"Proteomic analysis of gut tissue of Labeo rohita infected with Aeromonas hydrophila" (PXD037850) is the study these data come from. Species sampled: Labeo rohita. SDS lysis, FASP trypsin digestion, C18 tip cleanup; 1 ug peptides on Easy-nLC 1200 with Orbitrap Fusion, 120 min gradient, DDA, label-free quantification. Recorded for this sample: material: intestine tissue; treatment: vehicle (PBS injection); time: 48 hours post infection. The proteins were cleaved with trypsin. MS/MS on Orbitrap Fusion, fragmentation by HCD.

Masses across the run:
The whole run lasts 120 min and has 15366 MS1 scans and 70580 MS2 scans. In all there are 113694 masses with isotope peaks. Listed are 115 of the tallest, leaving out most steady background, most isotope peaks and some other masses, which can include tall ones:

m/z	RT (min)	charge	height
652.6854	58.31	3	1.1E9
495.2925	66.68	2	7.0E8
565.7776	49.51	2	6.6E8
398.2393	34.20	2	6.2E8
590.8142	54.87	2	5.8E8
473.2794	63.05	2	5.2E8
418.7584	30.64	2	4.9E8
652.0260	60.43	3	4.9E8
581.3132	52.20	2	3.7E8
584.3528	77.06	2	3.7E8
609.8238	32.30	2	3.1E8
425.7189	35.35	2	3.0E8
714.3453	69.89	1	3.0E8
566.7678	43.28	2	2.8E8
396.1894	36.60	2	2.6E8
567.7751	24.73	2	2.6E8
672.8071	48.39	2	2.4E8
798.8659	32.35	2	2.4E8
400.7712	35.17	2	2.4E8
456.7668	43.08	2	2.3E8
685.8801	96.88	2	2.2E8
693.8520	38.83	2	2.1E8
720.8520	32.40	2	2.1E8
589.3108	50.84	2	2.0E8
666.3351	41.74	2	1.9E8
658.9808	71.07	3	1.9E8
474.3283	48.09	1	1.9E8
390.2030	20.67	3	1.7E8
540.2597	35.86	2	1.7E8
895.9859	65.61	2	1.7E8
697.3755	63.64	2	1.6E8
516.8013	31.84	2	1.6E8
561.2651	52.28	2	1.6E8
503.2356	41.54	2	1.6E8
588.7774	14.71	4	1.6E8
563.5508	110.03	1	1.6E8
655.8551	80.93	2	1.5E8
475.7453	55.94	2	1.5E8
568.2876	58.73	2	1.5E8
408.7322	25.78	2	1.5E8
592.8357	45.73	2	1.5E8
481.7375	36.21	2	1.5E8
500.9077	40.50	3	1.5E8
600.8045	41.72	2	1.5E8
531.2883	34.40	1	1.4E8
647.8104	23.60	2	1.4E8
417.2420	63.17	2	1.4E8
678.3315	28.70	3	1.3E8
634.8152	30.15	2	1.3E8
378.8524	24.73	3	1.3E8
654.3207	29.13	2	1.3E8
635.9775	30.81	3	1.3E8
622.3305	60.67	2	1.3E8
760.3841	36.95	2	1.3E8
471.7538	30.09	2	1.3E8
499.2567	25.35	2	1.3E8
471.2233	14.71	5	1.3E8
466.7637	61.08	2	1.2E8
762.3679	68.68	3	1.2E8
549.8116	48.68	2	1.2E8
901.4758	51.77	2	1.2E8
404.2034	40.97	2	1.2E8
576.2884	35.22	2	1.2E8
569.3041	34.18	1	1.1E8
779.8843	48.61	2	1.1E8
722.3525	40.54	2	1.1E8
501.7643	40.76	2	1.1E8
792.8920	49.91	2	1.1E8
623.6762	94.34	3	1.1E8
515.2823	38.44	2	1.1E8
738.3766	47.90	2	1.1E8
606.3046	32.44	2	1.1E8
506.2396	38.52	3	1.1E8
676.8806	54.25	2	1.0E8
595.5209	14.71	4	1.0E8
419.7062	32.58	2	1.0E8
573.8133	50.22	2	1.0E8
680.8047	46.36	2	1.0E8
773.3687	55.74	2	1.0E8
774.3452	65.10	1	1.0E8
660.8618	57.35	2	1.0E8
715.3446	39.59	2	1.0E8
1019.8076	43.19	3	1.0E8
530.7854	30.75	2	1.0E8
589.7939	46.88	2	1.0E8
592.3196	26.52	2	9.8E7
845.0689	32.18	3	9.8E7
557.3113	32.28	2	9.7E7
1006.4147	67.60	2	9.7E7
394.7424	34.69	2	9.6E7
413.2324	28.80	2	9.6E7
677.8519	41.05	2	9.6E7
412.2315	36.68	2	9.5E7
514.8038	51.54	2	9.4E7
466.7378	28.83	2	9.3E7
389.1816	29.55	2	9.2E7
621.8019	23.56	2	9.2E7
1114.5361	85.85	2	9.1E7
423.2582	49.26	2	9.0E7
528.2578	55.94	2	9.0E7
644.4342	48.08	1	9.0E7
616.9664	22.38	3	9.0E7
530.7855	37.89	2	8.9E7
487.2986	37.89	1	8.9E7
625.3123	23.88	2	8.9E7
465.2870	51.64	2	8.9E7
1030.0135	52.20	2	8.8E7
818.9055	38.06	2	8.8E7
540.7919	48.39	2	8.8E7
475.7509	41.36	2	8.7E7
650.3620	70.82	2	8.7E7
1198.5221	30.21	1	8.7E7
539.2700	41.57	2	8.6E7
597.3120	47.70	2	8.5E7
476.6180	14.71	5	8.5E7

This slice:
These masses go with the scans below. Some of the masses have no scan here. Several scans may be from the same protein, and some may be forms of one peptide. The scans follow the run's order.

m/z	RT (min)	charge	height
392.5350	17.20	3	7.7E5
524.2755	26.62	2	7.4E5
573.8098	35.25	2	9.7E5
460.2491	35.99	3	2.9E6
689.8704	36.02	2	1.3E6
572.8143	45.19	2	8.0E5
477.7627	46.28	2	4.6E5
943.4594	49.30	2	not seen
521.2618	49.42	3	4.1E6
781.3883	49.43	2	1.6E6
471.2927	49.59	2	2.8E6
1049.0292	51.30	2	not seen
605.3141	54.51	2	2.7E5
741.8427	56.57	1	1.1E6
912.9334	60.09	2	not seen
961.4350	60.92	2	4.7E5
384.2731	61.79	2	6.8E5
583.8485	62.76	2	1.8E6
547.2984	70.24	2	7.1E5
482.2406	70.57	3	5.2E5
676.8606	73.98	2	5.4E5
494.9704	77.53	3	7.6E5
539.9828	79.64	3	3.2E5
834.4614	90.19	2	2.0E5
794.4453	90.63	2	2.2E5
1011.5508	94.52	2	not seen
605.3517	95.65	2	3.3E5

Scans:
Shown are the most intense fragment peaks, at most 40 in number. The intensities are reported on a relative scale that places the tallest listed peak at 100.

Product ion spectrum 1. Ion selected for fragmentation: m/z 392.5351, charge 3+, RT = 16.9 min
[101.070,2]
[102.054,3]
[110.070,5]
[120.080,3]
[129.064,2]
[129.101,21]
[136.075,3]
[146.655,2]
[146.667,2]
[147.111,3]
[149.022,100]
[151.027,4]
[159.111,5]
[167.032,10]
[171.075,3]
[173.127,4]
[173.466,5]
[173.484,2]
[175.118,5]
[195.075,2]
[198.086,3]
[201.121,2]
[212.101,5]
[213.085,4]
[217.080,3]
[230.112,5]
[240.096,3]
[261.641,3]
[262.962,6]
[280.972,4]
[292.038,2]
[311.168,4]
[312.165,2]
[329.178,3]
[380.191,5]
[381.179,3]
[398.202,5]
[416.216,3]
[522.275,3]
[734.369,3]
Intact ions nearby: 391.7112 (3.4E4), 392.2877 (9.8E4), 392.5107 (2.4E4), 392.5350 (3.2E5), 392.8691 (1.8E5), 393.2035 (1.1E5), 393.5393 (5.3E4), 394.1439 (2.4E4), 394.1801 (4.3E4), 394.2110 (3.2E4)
What each peak is: -
Best hit: no peptide assigned

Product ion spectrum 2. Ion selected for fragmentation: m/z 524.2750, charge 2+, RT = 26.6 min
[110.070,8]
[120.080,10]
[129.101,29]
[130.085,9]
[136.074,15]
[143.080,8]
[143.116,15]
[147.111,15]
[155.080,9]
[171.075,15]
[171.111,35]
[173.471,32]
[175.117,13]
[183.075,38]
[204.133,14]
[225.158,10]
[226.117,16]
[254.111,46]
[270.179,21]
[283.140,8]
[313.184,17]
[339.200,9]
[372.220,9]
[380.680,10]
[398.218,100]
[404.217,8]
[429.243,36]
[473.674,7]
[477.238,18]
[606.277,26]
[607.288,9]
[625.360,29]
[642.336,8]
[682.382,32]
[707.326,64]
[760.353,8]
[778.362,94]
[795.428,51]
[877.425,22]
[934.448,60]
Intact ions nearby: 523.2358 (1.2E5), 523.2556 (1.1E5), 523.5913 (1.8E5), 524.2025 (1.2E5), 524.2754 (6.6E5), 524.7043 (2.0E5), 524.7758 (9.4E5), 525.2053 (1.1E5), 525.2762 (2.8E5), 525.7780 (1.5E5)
What each peak is: 175.117: y1, 477.238: y4, 606.277: y5, 707.326: y6, 778.362: y7, 877.425: y8, 934.448: y9, 171.111: b2, 270.179: b3, 760.353: y7-H2O, 380.680: y7-H2O++, 143.116: a2
Best hit: IGVATESSQR [99%]

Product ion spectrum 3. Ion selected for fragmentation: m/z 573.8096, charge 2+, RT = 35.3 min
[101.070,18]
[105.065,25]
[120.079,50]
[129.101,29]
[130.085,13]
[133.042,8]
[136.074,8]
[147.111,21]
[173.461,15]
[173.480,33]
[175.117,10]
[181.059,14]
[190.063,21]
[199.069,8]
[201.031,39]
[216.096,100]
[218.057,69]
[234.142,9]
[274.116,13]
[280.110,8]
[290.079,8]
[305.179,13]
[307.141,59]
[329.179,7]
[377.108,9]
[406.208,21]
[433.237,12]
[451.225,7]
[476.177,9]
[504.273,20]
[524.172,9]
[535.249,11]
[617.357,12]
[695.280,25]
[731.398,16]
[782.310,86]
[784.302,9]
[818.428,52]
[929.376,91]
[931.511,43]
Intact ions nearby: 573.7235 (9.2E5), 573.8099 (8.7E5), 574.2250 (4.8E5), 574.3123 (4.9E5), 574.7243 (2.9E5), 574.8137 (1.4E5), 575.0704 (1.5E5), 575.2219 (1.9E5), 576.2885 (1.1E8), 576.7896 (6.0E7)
What each peak is: 147.111: y1, 234.142: y2, 305.179: y3, 433.237: y4, 504.273: y5, 617.357: y6, 731.398: y7, 818.428: y8, 931.511: y9, 216.096: b2, 329.179: b3, 129.101: y1-H2O, 130.085: y1-NH3, 199.069: b2-NH3, 101.070: Q immonium
Best hit: SQISNIAQASK [99%]

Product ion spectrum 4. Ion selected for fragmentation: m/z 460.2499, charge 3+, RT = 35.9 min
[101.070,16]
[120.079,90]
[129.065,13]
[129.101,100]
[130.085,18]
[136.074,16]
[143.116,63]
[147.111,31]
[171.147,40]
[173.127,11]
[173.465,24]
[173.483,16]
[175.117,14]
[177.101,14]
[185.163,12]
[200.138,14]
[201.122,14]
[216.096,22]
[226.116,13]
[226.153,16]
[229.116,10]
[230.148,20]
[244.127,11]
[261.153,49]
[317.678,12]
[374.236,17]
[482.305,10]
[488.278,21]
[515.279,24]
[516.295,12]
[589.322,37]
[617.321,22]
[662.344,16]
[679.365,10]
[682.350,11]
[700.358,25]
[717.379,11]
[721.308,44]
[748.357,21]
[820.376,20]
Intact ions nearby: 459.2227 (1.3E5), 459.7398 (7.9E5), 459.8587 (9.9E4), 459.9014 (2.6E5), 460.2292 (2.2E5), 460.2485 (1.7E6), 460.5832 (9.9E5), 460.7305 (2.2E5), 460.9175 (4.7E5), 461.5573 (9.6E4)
What each peak is: 147.111: y1, 261.153: y2, 374.236: y3, 488.278: y4, 589.322: y5, 717.379: y6, 230.148: b2, 515.279: b5, 662.344: b6, 129.101: y1-H2O, 130.085: y1-NH3, 244.127: y2-NH3, 700.358: y6-NH3, 101.070: Q immonium, 120.079: F immonium
Best hit: TKVEGFQTNINK [99%]

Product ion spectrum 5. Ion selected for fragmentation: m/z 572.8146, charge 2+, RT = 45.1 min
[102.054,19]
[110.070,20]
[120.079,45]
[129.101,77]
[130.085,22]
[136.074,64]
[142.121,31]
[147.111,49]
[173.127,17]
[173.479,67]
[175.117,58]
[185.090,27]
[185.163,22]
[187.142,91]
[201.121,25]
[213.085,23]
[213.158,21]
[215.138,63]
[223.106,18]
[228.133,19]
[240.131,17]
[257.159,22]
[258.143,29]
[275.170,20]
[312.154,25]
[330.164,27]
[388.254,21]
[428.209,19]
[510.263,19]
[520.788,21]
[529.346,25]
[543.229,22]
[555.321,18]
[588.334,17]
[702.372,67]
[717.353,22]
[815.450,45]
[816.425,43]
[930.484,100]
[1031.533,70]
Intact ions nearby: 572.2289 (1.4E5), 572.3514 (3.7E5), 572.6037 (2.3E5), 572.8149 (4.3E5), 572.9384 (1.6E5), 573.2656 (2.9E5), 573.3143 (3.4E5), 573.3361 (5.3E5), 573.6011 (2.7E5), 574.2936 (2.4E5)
What each peak is: 147.111: y1, 275.170: y2, 388.254: y3, 588.334: y5, 702.372: y6, 815.450: y7, 930.484: y8, 1031.533: y9, 215.138: b2, 330.164: b3, 129.101: y1-H2O, 130.085: y1-NH3, 257.159: y2-H2O, 258.143: y2-NH3, 312.154: b3-H2O, 187.142: a2, 228.133: int LN, 428.209: int LNAE, 102.054: E immonium
Best hit: ITDLNAEIQK [99%]

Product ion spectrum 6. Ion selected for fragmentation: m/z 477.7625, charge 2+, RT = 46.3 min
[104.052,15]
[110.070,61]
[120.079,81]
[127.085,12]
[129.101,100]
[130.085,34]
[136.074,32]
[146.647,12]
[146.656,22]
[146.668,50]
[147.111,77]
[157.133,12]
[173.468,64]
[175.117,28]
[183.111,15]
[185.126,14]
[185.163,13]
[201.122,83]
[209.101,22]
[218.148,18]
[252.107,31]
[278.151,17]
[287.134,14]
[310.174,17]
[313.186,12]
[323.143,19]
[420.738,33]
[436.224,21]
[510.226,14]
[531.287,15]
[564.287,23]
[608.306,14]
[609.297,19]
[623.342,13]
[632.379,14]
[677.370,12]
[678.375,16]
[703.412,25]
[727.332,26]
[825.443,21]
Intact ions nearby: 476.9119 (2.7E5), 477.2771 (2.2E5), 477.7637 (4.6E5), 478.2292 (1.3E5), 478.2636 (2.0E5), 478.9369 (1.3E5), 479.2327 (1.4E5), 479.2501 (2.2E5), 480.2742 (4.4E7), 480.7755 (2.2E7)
What each peak is: 147.111: y1, 278.151: y2, 632.379: y5, 703.412: y6, 420.738: y7++, 252.107: b2, 323.143: b3, 436.224: b4, 564.287: b5, 677.370: b6, 129.101: y1-H2O, 130.085: y1-NH3, 313.186: int AIQ, 104.052: M immonium, 110.070: H immonium
Best hit: (carb)-AHAIQIMK [85%]

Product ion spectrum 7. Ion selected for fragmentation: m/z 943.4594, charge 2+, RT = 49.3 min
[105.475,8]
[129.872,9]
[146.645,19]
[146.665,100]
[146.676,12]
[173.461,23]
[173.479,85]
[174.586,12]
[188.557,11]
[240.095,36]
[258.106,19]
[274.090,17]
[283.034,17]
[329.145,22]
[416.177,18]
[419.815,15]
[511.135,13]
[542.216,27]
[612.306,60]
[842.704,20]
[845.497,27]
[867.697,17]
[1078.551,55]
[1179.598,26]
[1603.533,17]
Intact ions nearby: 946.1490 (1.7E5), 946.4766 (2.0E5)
What each peak is: 612.306: y6, 1078.551: y11, 1179.598: y12, 258.106: b2, 329.145: b3, 416.177: b4, 240.095: b2-H2O, 542.216: b6-H2O
Best hit: (ac)-SQASSGFTPAAQVPHGSSK [90%]

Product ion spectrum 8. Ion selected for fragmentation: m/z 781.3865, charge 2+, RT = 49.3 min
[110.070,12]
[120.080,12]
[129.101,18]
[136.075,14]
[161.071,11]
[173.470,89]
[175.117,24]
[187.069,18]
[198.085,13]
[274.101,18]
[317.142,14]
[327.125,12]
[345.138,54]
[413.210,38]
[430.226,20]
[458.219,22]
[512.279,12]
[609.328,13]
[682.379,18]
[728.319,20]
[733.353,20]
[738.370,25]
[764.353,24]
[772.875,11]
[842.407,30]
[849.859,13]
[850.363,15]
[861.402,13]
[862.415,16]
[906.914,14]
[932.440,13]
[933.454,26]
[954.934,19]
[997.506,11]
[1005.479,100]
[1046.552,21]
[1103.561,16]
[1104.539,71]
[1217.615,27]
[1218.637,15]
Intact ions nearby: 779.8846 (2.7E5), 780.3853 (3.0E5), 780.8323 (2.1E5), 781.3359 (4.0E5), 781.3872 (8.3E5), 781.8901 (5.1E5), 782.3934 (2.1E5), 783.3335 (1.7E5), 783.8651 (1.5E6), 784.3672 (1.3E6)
What each peak is: 413.210: y3, 512.279: y4, 682.379: y6, 842.407: y7, 1005.479: y8, 1104.539: y9, 1217.615: y10, 345.138: b4, 458.219: b5, 129.101: y1-H2O, 198.085: b3-H2O, 327.125: b4-H2O, 317.142: a4, 430.226: a5, 772.875: parent-NH3++, 187.069: int GE, 274.101: int SGE, 110.070: H immonium, 136.075: Y immonium
Best hit: ASGEIVYC(cam)GLVHEK [99%]

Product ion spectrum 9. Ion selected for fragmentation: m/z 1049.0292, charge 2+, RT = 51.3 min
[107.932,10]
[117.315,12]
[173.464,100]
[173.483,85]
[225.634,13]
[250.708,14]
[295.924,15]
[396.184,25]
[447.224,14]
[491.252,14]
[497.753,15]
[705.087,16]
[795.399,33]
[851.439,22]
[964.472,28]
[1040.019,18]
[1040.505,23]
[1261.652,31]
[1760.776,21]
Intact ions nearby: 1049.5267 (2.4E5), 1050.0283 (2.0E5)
What each peak is: -
Best hit: unidentified

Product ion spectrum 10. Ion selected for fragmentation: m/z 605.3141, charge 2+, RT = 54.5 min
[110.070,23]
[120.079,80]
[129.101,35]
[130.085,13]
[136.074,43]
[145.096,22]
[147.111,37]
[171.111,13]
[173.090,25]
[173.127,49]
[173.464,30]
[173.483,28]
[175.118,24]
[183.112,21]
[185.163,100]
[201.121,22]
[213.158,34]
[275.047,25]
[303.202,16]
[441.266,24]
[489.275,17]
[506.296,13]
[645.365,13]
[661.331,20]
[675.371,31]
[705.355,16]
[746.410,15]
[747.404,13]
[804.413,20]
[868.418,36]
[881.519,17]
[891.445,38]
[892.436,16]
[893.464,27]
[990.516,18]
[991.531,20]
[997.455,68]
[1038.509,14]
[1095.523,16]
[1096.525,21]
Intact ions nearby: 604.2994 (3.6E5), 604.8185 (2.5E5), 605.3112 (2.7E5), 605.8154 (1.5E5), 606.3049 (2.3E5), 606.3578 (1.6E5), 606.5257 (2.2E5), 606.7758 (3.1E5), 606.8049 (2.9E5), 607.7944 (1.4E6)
What each peak is: 147.111: y1, 303.202: y3, 705.355: y6, 868.418: y7, 997.455: y8, 1096.525: y9, 213.158: b2, 129.101: y1-H2O, 130.085: y1-NH3, 185.163: a2, 136.074: Y immonium
Best hit: LVEYC(cam)EIGVK [95%]

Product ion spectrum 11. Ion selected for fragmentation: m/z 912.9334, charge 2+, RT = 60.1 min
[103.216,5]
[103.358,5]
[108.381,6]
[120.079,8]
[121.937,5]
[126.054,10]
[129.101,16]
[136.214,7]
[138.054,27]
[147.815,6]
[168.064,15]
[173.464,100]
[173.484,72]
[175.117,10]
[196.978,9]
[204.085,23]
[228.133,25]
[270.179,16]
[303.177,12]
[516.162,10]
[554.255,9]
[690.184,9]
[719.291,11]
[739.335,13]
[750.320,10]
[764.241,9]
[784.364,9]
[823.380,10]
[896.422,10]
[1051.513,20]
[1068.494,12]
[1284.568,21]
What each peak is: 175.117: y1, 303.177: y2, 739.335: y6, 1068.494: y9, 1284.568: y11, 228.133: b2, 120.079: F immonium
Best hit: VQEALSETEVSFSDQR [90%]

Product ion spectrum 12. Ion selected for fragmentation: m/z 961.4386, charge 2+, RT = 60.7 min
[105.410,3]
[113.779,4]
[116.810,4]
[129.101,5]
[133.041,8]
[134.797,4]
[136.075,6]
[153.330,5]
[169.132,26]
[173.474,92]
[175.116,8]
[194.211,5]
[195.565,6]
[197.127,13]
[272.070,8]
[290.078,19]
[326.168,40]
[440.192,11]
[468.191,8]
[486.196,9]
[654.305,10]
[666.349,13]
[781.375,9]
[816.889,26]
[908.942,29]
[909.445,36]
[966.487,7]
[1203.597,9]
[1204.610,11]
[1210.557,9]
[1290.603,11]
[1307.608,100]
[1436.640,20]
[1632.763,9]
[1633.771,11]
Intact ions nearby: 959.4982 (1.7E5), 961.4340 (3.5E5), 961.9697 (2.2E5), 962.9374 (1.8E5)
What each peak is: 175.116: y1, 666.349: y5, 781.375: y6, 1210.557: y10, 1307.608: y11, 654.305: y11++, 1436.640: y12, 1632.763: y14, 816.889: y14++, 290.078: b2, 486.196: b4, 272.070: b2-H2O, 468.191: b4-H2O, 169.132: int PV-CO, 197.127: int PV, 326.168: int PVE, 133.041: C(cam) immonium, 136.075: Y immonium, 1633.771: y14 M+1
Best hit: EC(cam)PVEPNDTVDTLYNR [90%]

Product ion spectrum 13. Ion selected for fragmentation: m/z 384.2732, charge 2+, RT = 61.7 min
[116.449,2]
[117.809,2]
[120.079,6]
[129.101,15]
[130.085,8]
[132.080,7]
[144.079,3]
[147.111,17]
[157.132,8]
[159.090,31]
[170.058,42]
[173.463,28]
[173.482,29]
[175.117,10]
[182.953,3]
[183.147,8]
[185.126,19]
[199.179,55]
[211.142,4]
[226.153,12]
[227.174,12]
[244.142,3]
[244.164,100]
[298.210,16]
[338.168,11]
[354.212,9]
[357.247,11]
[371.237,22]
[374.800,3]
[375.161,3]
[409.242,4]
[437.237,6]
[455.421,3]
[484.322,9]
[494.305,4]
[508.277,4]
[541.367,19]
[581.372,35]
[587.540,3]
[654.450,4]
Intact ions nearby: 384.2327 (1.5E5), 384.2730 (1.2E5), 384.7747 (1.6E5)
What each peak is: 147.111: y1, 244.164: y2, 357.247: y3, 541.367: y5, 654.450: y6, 227.174: b2, 298.210: b3, 129.101: y1-H2O, 130.085: y1-NH3, 226.153: y2-H2O, 199.179: a2, 157.132: int IA-CO, 183.147: int LP-CO, 185.126: int IA, 211.142: int LP
Best hit: LIALLPK [99%]

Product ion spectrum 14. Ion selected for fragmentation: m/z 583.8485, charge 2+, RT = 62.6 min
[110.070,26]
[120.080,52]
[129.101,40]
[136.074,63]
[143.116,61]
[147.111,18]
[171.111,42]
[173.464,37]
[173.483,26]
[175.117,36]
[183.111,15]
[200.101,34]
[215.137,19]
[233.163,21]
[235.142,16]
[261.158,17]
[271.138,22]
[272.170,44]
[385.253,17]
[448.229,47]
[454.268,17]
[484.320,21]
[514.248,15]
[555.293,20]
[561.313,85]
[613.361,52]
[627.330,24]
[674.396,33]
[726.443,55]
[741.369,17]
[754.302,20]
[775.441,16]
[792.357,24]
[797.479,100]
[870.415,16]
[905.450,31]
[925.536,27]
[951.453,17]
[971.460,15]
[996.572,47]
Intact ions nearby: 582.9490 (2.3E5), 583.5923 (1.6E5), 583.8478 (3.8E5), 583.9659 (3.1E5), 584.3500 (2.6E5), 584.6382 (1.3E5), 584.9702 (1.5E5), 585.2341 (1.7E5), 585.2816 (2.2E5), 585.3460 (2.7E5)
What each peak is: 175.117: y1, 272.170: y2, 385.253: y3, 484.320: y4, 613.361: y5, 726.443: y6, 797.479: y7, 925.536: y8, 996.572: y9, 171.111: b2, 454.268: y8-H2O++, 143.116: a2, 271.138: int AQA
Best hit: AVAQALEVIPR [99%]

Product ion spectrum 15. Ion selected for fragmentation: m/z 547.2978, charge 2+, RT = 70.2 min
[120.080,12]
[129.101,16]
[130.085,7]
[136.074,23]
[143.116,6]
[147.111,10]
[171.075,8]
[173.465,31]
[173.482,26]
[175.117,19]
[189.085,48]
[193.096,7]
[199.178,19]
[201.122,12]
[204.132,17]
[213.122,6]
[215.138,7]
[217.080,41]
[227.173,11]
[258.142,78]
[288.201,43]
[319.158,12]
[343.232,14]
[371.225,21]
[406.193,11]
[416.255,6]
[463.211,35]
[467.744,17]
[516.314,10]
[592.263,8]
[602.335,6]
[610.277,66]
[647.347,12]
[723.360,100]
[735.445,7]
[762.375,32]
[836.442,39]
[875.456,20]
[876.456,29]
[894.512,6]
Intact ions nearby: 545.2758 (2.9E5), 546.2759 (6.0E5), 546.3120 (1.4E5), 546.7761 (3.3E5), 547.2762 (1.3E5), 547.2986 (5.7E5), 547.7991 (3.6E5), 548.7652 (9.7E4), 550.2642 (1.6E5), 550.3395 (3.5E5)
What each peak is: 147.111: y1, 204.132: y2, 319.158: y3, 406.193: y4, 463.211: y5, 610.277: y6, 723.360: y7, 836.442: y8, 258.142: b3, 371.225: b4, 129.101: y1-H2O, 130.085: y1-NH3, 592.263: y6-H2O, 343.232: a4, 199.178: int LI-CO, 227.173: int LI, 120.080: F immonium
Best hit: SGLILFGSDGK [99%]

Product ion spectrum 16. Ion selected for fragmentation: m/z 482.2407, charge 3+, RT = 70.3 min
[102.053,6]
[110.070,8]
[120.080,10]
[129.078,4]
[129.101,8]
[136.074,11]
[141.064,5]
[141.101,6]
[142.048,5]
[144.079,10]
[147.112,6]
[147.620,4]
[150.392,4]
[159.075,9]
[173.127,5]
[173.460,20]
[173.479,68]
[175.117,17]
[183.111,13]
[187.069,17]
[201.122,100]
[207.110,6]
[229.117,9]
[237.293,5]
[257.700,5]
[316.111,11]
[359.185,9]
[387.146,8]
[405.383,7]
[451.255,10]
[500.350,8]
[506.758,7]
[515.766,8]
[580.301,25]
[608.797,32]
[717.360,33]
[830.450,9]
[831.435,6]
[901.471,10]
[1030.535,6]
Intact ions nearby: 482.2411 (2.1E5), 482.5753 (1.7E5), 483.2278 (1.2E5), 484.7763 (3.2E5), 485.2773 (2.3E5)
What each peak is: 175.117: y1, 451.255: y3, 580.301: y4, 717.360: y5, 359.185: y5++, 830.450: y6, 901.471: y7, 1030.535: y8, 515.766: y8++, 608.797: y10++, 229.117: b2, 506.758: y8-H2O++, 201.122: a2, 159.075: int GE-CO, 187.069: int GE, 316.111: int GEE, 387.146: int GEEA, 102.053: E immonium, 110.070: H immonium, 136.074: Y immonium
Best hit: DLGEEALHEYLR [99%]

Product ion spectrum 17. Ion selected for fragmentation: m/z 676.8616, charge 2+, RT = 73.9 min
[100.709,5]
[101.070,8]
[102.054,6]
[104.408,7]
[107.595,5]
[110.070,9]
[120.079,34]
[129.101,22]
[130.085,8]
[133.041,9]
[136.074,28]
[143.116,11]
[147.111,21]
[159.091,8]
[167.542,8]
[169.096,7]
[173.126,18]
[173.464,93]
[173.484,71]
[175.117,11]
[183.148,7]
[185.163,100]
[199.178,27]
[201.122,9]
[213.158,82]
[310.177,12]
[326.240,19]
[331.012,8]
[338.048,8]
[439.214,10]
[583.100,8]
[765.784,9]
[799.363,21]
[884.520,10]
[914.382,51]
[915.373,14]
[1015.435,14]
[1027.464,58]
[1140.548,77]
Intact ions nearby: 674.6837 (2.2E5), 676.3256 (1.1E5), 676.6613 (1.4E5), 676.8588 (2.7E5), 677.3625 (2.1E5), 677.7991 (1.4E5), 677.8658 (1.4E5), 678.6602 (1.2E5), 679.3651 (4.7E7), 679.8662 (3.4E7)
What each peak is: 147.111: y1, 439.214: y3, 799.363: y6, 914.382: y7, 1027.464: y8, 1140.548: y9, 213.158: b2, 326.240: b3, 129.101: y1-H2O, 130.085: y1-NH3, 185.163: a2, 173.126: int SL-CO, 201.122: int SL, 102.054: E immonium, 133.041: C(cam) immonium, 136.074: Y immonium
Best hit: IVLLDC(cam)SLEYK [99%]

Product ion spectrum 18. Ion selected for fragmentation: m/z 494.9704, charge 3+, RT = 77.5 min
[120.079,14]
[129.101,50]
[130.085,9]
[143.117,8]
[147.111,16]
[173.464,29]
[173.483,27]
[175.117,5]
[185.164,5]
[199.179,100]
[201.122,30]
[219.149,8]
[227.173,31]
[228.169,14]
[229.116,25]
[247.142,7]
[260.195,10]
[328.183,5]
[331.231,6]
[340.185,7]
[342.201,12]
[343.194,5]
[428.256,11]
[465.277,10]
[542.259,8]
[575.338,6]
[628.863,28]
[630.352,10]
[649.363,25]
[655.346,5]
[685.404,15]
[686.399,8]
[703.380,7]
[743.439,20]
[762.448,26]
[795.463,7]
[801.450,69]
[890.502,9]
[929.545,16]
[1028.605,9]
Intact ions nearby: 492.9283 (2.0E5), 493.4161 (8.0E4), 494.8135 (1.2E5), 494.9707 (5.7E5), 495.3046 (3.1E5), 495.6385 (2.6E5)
What each peak is: 147.111: y1, 260.195: y2, 331.231: y3, 801.450: y7, 929.545: y8, 465.277: y8++, 1028.605: y9, 628.863: y11++, 685.404: y12++, 227.173: b2, 342.201: b3, 129.101: y1-H2O, 130.085: y1-NH3, 199.179: a2, 201.122: int LD-CO, 228.169: int VK, 229.116: int LD, 328.183: int DIV, 340.185: int PEI, 542.259: int PEIMA, 655.346: int PEIMAL
Best hit: LLDIVKPEIMALK [99%]

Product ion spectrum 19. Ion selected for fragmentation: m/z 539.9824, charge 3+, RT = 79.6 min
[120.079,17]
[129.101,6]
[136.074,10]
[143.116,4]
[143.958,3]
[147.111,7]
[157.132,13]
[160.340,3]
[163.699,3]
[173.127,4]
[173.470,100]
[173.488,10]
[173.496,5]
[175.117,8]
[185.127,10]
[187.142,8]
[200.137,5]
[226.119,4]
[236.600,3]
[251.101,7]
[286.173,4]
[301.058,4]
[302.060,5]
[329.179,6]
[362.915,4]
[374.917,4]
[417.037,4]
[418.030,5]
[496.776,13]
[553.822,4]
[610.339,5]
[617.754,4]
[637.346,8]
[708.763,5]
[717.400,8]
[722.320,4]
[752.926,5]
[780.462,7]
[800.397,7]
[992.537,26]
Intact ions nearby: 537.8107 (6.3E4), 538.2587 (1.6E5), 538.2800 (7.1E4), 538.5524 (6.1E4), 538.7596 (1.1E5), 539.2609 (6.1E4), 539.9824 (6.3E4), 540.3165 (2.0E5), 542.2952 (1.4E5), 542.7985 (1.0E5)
What each peak is: 175.117: y1, 780.462: y6, 992.537: y8, 496.776: y8++, 610.339: y10++, 717.400: y12++, 752.926: y13++, 185.127: b2, 286.173: b3, 157.132: a2, 329.179: int TLN
Best hit: IATLNLPDHLELLR [99%]

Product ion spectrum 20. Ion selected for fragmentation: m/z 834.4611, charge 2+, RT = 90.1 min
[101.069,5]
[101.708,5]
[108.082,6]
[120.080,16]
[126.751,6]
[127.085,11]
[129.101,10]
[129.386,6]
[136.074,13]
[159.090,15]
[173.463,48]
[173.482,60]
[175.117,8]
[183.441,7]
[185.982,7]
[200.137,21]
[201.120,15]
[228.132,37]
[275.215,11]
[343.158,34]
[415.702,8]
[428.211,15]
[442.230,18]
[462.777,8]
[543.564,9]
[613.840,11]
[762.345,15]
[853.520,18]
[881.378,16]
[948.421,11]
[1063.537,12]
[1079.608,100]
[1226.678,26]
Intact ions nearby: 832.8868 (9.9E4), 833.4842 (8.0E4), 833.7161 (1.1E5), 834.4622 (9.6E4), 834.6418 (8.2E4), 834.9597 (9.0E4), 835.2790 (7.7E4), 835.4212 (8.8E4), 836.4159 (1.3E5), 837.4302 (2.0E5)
What each peak is: 175.117: y1, 853.520: y8, 1079.608: y10, 1226.678: y11, 613.840: y11++, 228.132: b2, 343.158: b3, 442.230: b4, 200.137: a2, 120.080: F immonium
Best hit: NIDVFPEPVAIANLR [90%]

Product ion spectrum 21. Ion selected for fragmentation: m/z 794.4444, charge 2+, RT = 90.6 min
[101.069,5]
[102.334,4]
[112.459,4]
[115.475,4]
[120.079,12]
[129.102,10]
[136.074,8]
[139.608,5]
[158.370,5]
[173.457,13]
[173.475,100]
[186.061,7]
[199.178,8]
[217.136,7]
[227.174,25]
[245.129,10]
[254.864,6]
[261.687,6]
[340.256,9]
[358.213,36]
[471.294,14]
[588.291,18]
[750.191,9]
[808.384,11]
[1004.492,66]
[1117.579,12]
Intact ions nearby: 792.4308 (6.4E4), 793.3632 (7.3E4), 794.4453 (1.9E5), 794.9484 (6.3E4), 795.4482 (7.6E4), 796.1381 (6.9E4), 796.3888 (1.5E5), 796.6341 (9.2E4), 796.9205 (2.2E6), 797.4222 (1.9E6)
What each peak is: 588.291: y6, 808.384: y8, 1004.492: y10, 1117.579: y11, 227.174: b2, 358.213: b3, 471.294: b4, 129.102: y1-H2O, 199.178: a2, 217.136: int LM-CO, 245.129: int LM, 136.074: Y immonium
Best hit: LLMLLPVGYPASDAK [90%]

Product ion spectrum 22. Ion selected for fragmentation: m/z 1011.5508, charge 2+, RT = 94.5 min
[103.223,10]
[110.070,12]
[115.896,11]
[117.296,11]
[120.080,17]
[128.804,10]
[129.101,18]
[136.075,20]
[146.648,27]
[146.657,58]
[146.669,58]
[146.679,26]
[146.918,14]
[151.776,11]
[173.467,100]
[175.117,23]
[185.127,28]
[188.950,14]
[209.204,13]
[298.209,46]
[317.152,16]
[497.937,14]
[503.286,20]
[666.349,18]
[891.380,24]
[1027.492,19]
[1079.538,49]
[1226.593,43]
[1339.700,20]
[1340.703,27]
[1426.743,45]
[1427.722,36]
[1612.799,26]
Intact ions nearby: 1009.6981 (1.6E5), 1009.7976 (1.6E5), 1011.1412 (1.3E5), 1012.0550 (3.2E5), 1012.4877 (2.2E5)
What each peak is: 175.117: y1, 503.286: y4, 666.349: y5, 1079.538: y9, 1226.593: y10, 185.127: b2, 298.209: b3, 120.080: F immonium, 136.075: Y immonium
Best hit: LALIGQSLFGQEVYTNLR [99%]

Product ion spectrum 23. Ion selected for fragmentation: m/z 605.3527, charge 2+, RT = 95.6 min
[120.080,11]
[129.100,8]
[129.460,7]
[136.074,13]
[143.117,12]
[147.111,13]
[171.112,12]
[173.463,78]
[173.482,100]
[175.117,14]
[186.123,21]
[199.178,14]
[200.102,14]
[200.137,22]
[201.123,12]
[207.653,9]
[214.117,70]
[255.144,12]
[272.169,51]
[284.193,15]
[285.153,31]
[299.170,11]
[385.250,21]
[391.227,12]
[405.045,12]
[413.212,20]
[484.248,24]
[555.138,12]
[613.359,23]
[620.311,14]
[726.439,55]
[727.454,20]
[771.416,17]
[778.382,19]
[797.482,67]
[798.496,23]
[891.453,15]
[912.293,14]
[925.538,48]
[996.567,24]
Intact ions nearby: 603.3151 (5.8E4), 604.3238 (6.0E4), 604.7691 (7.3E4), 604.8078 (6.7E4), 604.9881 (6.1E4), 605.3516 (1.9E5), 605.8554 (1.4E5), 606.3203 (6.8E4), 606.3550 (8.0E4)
Relative to scan 14, the neutral mass is about 43.01 Da heavier. The peaks in common include that scan's y1, y2, y3, y5, y6, y7, y8 and y9. Moved by the same mass: scan 14's b2 to 214.117.
What each peak is: 175.117: y1, 272.169: y2, 385.250: y3, 613.359: y5, 726.439: y6, 797.482: y7, 925.538: y8, 996.567: y9, 214.117: b2, 285.153: b3, 413.212: b4, 484.248: b5, 255.144: y2-NH3, 186.123: a2, 143.117: int VA-CO, 171.112: int VA, 200.102: int AQ, 299.170: int VAQ
Best hit: (carb)-AVAQALEVIPR [85%]

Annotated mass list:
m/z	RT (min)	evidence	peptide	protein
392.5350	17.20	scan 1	no label	-
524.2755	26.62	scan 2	IGVATESSQR	E3 ubiquitin-protein ligase TRIM39 (A0ABQ8MPL8)
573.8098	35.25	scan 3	SQISNIAQASK	Calcium-activated chloride channel regulator 4A (A0ABQ8M1L8)
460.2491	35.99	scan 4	TKVEGFQTNINK	Proteasome activator complex subunit 2 (A0A498NMM5)
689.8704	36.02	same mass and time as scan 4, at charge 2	TKVEGFQTNINK	Proteasome activator complex subunit 2 (A0A498NMM5)
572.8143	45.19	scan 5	ITDLNAEIQK	Calcium-activated chloride channel regulator 4A (A0ABQ8M1L8)
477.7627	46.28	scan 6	(carb)-AHAIQIMK	60S ribosomal protein L18a (A0A498LIH2)
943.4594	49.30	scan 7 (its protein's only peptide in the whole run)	(ac)-SQASSGFTPAAQVPHGSSK	OCIA domain-containing protein 1 (A0ABQ8LMN9) (rests on one peptide)
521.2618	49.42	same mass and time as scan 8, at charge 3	ASGEIVYC(cam)GLVHEK	60S ribosomal protein L18a (A0A498LIH2)
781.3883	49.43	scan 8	ASGEIVYC(cam)GLVHEK	60S ribosomal protein L18a (A0A498LIH2)
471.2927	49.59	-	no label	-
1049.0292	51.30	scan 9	no label	-
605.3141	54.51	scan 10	LVEYC(cam)EIGVK	formyltetrahydrofolate dehydrogenase (A0ABQ8MRQ3)
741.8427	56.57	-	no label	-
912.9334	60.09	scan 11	VQEALSETEVSFSDQR	E3 ubiquitin-protein ligase TRIM39 (A0ABQ8MPL8)
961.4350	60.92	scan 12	EC(cam)PVEPNDTVDTLYNR	formyltetrahydrofolate dehydrogenase (A0ABQ8MRQ3)
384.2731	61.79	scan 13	LIALLPK	Calcium-activated chloride channel regulator 4A (A0ABQ8M1L8)
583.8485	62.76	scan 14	AVAQALEVIPR	T-complex protein 1 subunit gamma (A0A498NIH7)
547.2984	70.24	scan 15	SGLILFGSDGK	formyltetrahydrofolate dehydrogenase (A0ABQ8MRQ3)
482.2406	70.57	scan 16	DLGEEALHEYLR	formyltetrahydrofolate dehydrogenase (A0ABQ8MRQ3)
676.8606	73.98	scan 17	IVLLDC(cam)SLEYK	T-complex protein 1 subunit gamma (A0A498NIH7)
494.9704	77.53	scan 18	LLDIVKPEIMALK	Proteasome activator complex subunit 2 (A0A498NMM5)
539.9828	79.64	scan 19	IATLNLPDHLELLR	Microtubule-associated protein RP/EB family member 1 (A0A498LN85)
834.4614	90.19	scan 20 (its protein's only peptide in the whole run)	NIDVFPEPVAIANLR	Interferon-induced very large GTPase 1-like protein (A0A498MSI1) (rests on one peptide)
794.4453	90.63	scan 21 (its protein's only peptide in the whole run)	LLMLLPVGYPASDAK	iodotyrosine deiodinase (A0ABQ8LFJ4) (rests on one peptide)
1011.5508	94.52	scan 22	LALIGQSLFGQEVYTNLR	formyltetrahydrofolate dehydrogenase (A0ABQ8MRQ3)
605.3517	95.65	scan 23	(carb)-AVAQALEVIPR	T-complex protein 1 subunit gamma (A0A498NIH7)

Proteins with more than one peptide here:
- Scans 2 and 11: 2 peptides of E3 ubiquitin-protein ligase TRIM39 (H4Q32_003086, A0ABQ8MPL8). These scans cover residues 260-275 and 307-316 of its 423 residues.
- Scans 3, 5 and 13: 3 peptides of Calcium-activated chloride channel regulator 4A (H4Q32_012922, A0ABQ8M1L8). These scans cover residues 362-368, 744-753 and 840-850 of its 898 residues.
- Scans 4 and 18: 2 peptides of Proteasome activator complex subunit 2 (ROHU_016019, A0A498NMM5). These scans cover residues 76-88 and 128-139 of its 212 residues.
- Scans 6 and 8: 2 peptides of 60S ribosomal protein L18a (ROHU_020228, A0A498LIH2). These scans cover residues 57-70 and 121-128 of its 176 residues.
- Scans 10, 12, 15, 16 and 22: 5 peptides of formyltetrahydrofolate dehydrogenase (H4Q32_021830, A0ABQ8MRQ3). These scans cover residues 45-62, 193-208, 316-326, 799-808 and 924-935 of its 943 residues.
- Scans 14, 17 and 23: 2 peptides of T-complex protein 1 subunit gamma (ROHU_016827, A0A498NIH7). These scans cover residues 224-234 and 425-435 of its 529 residues.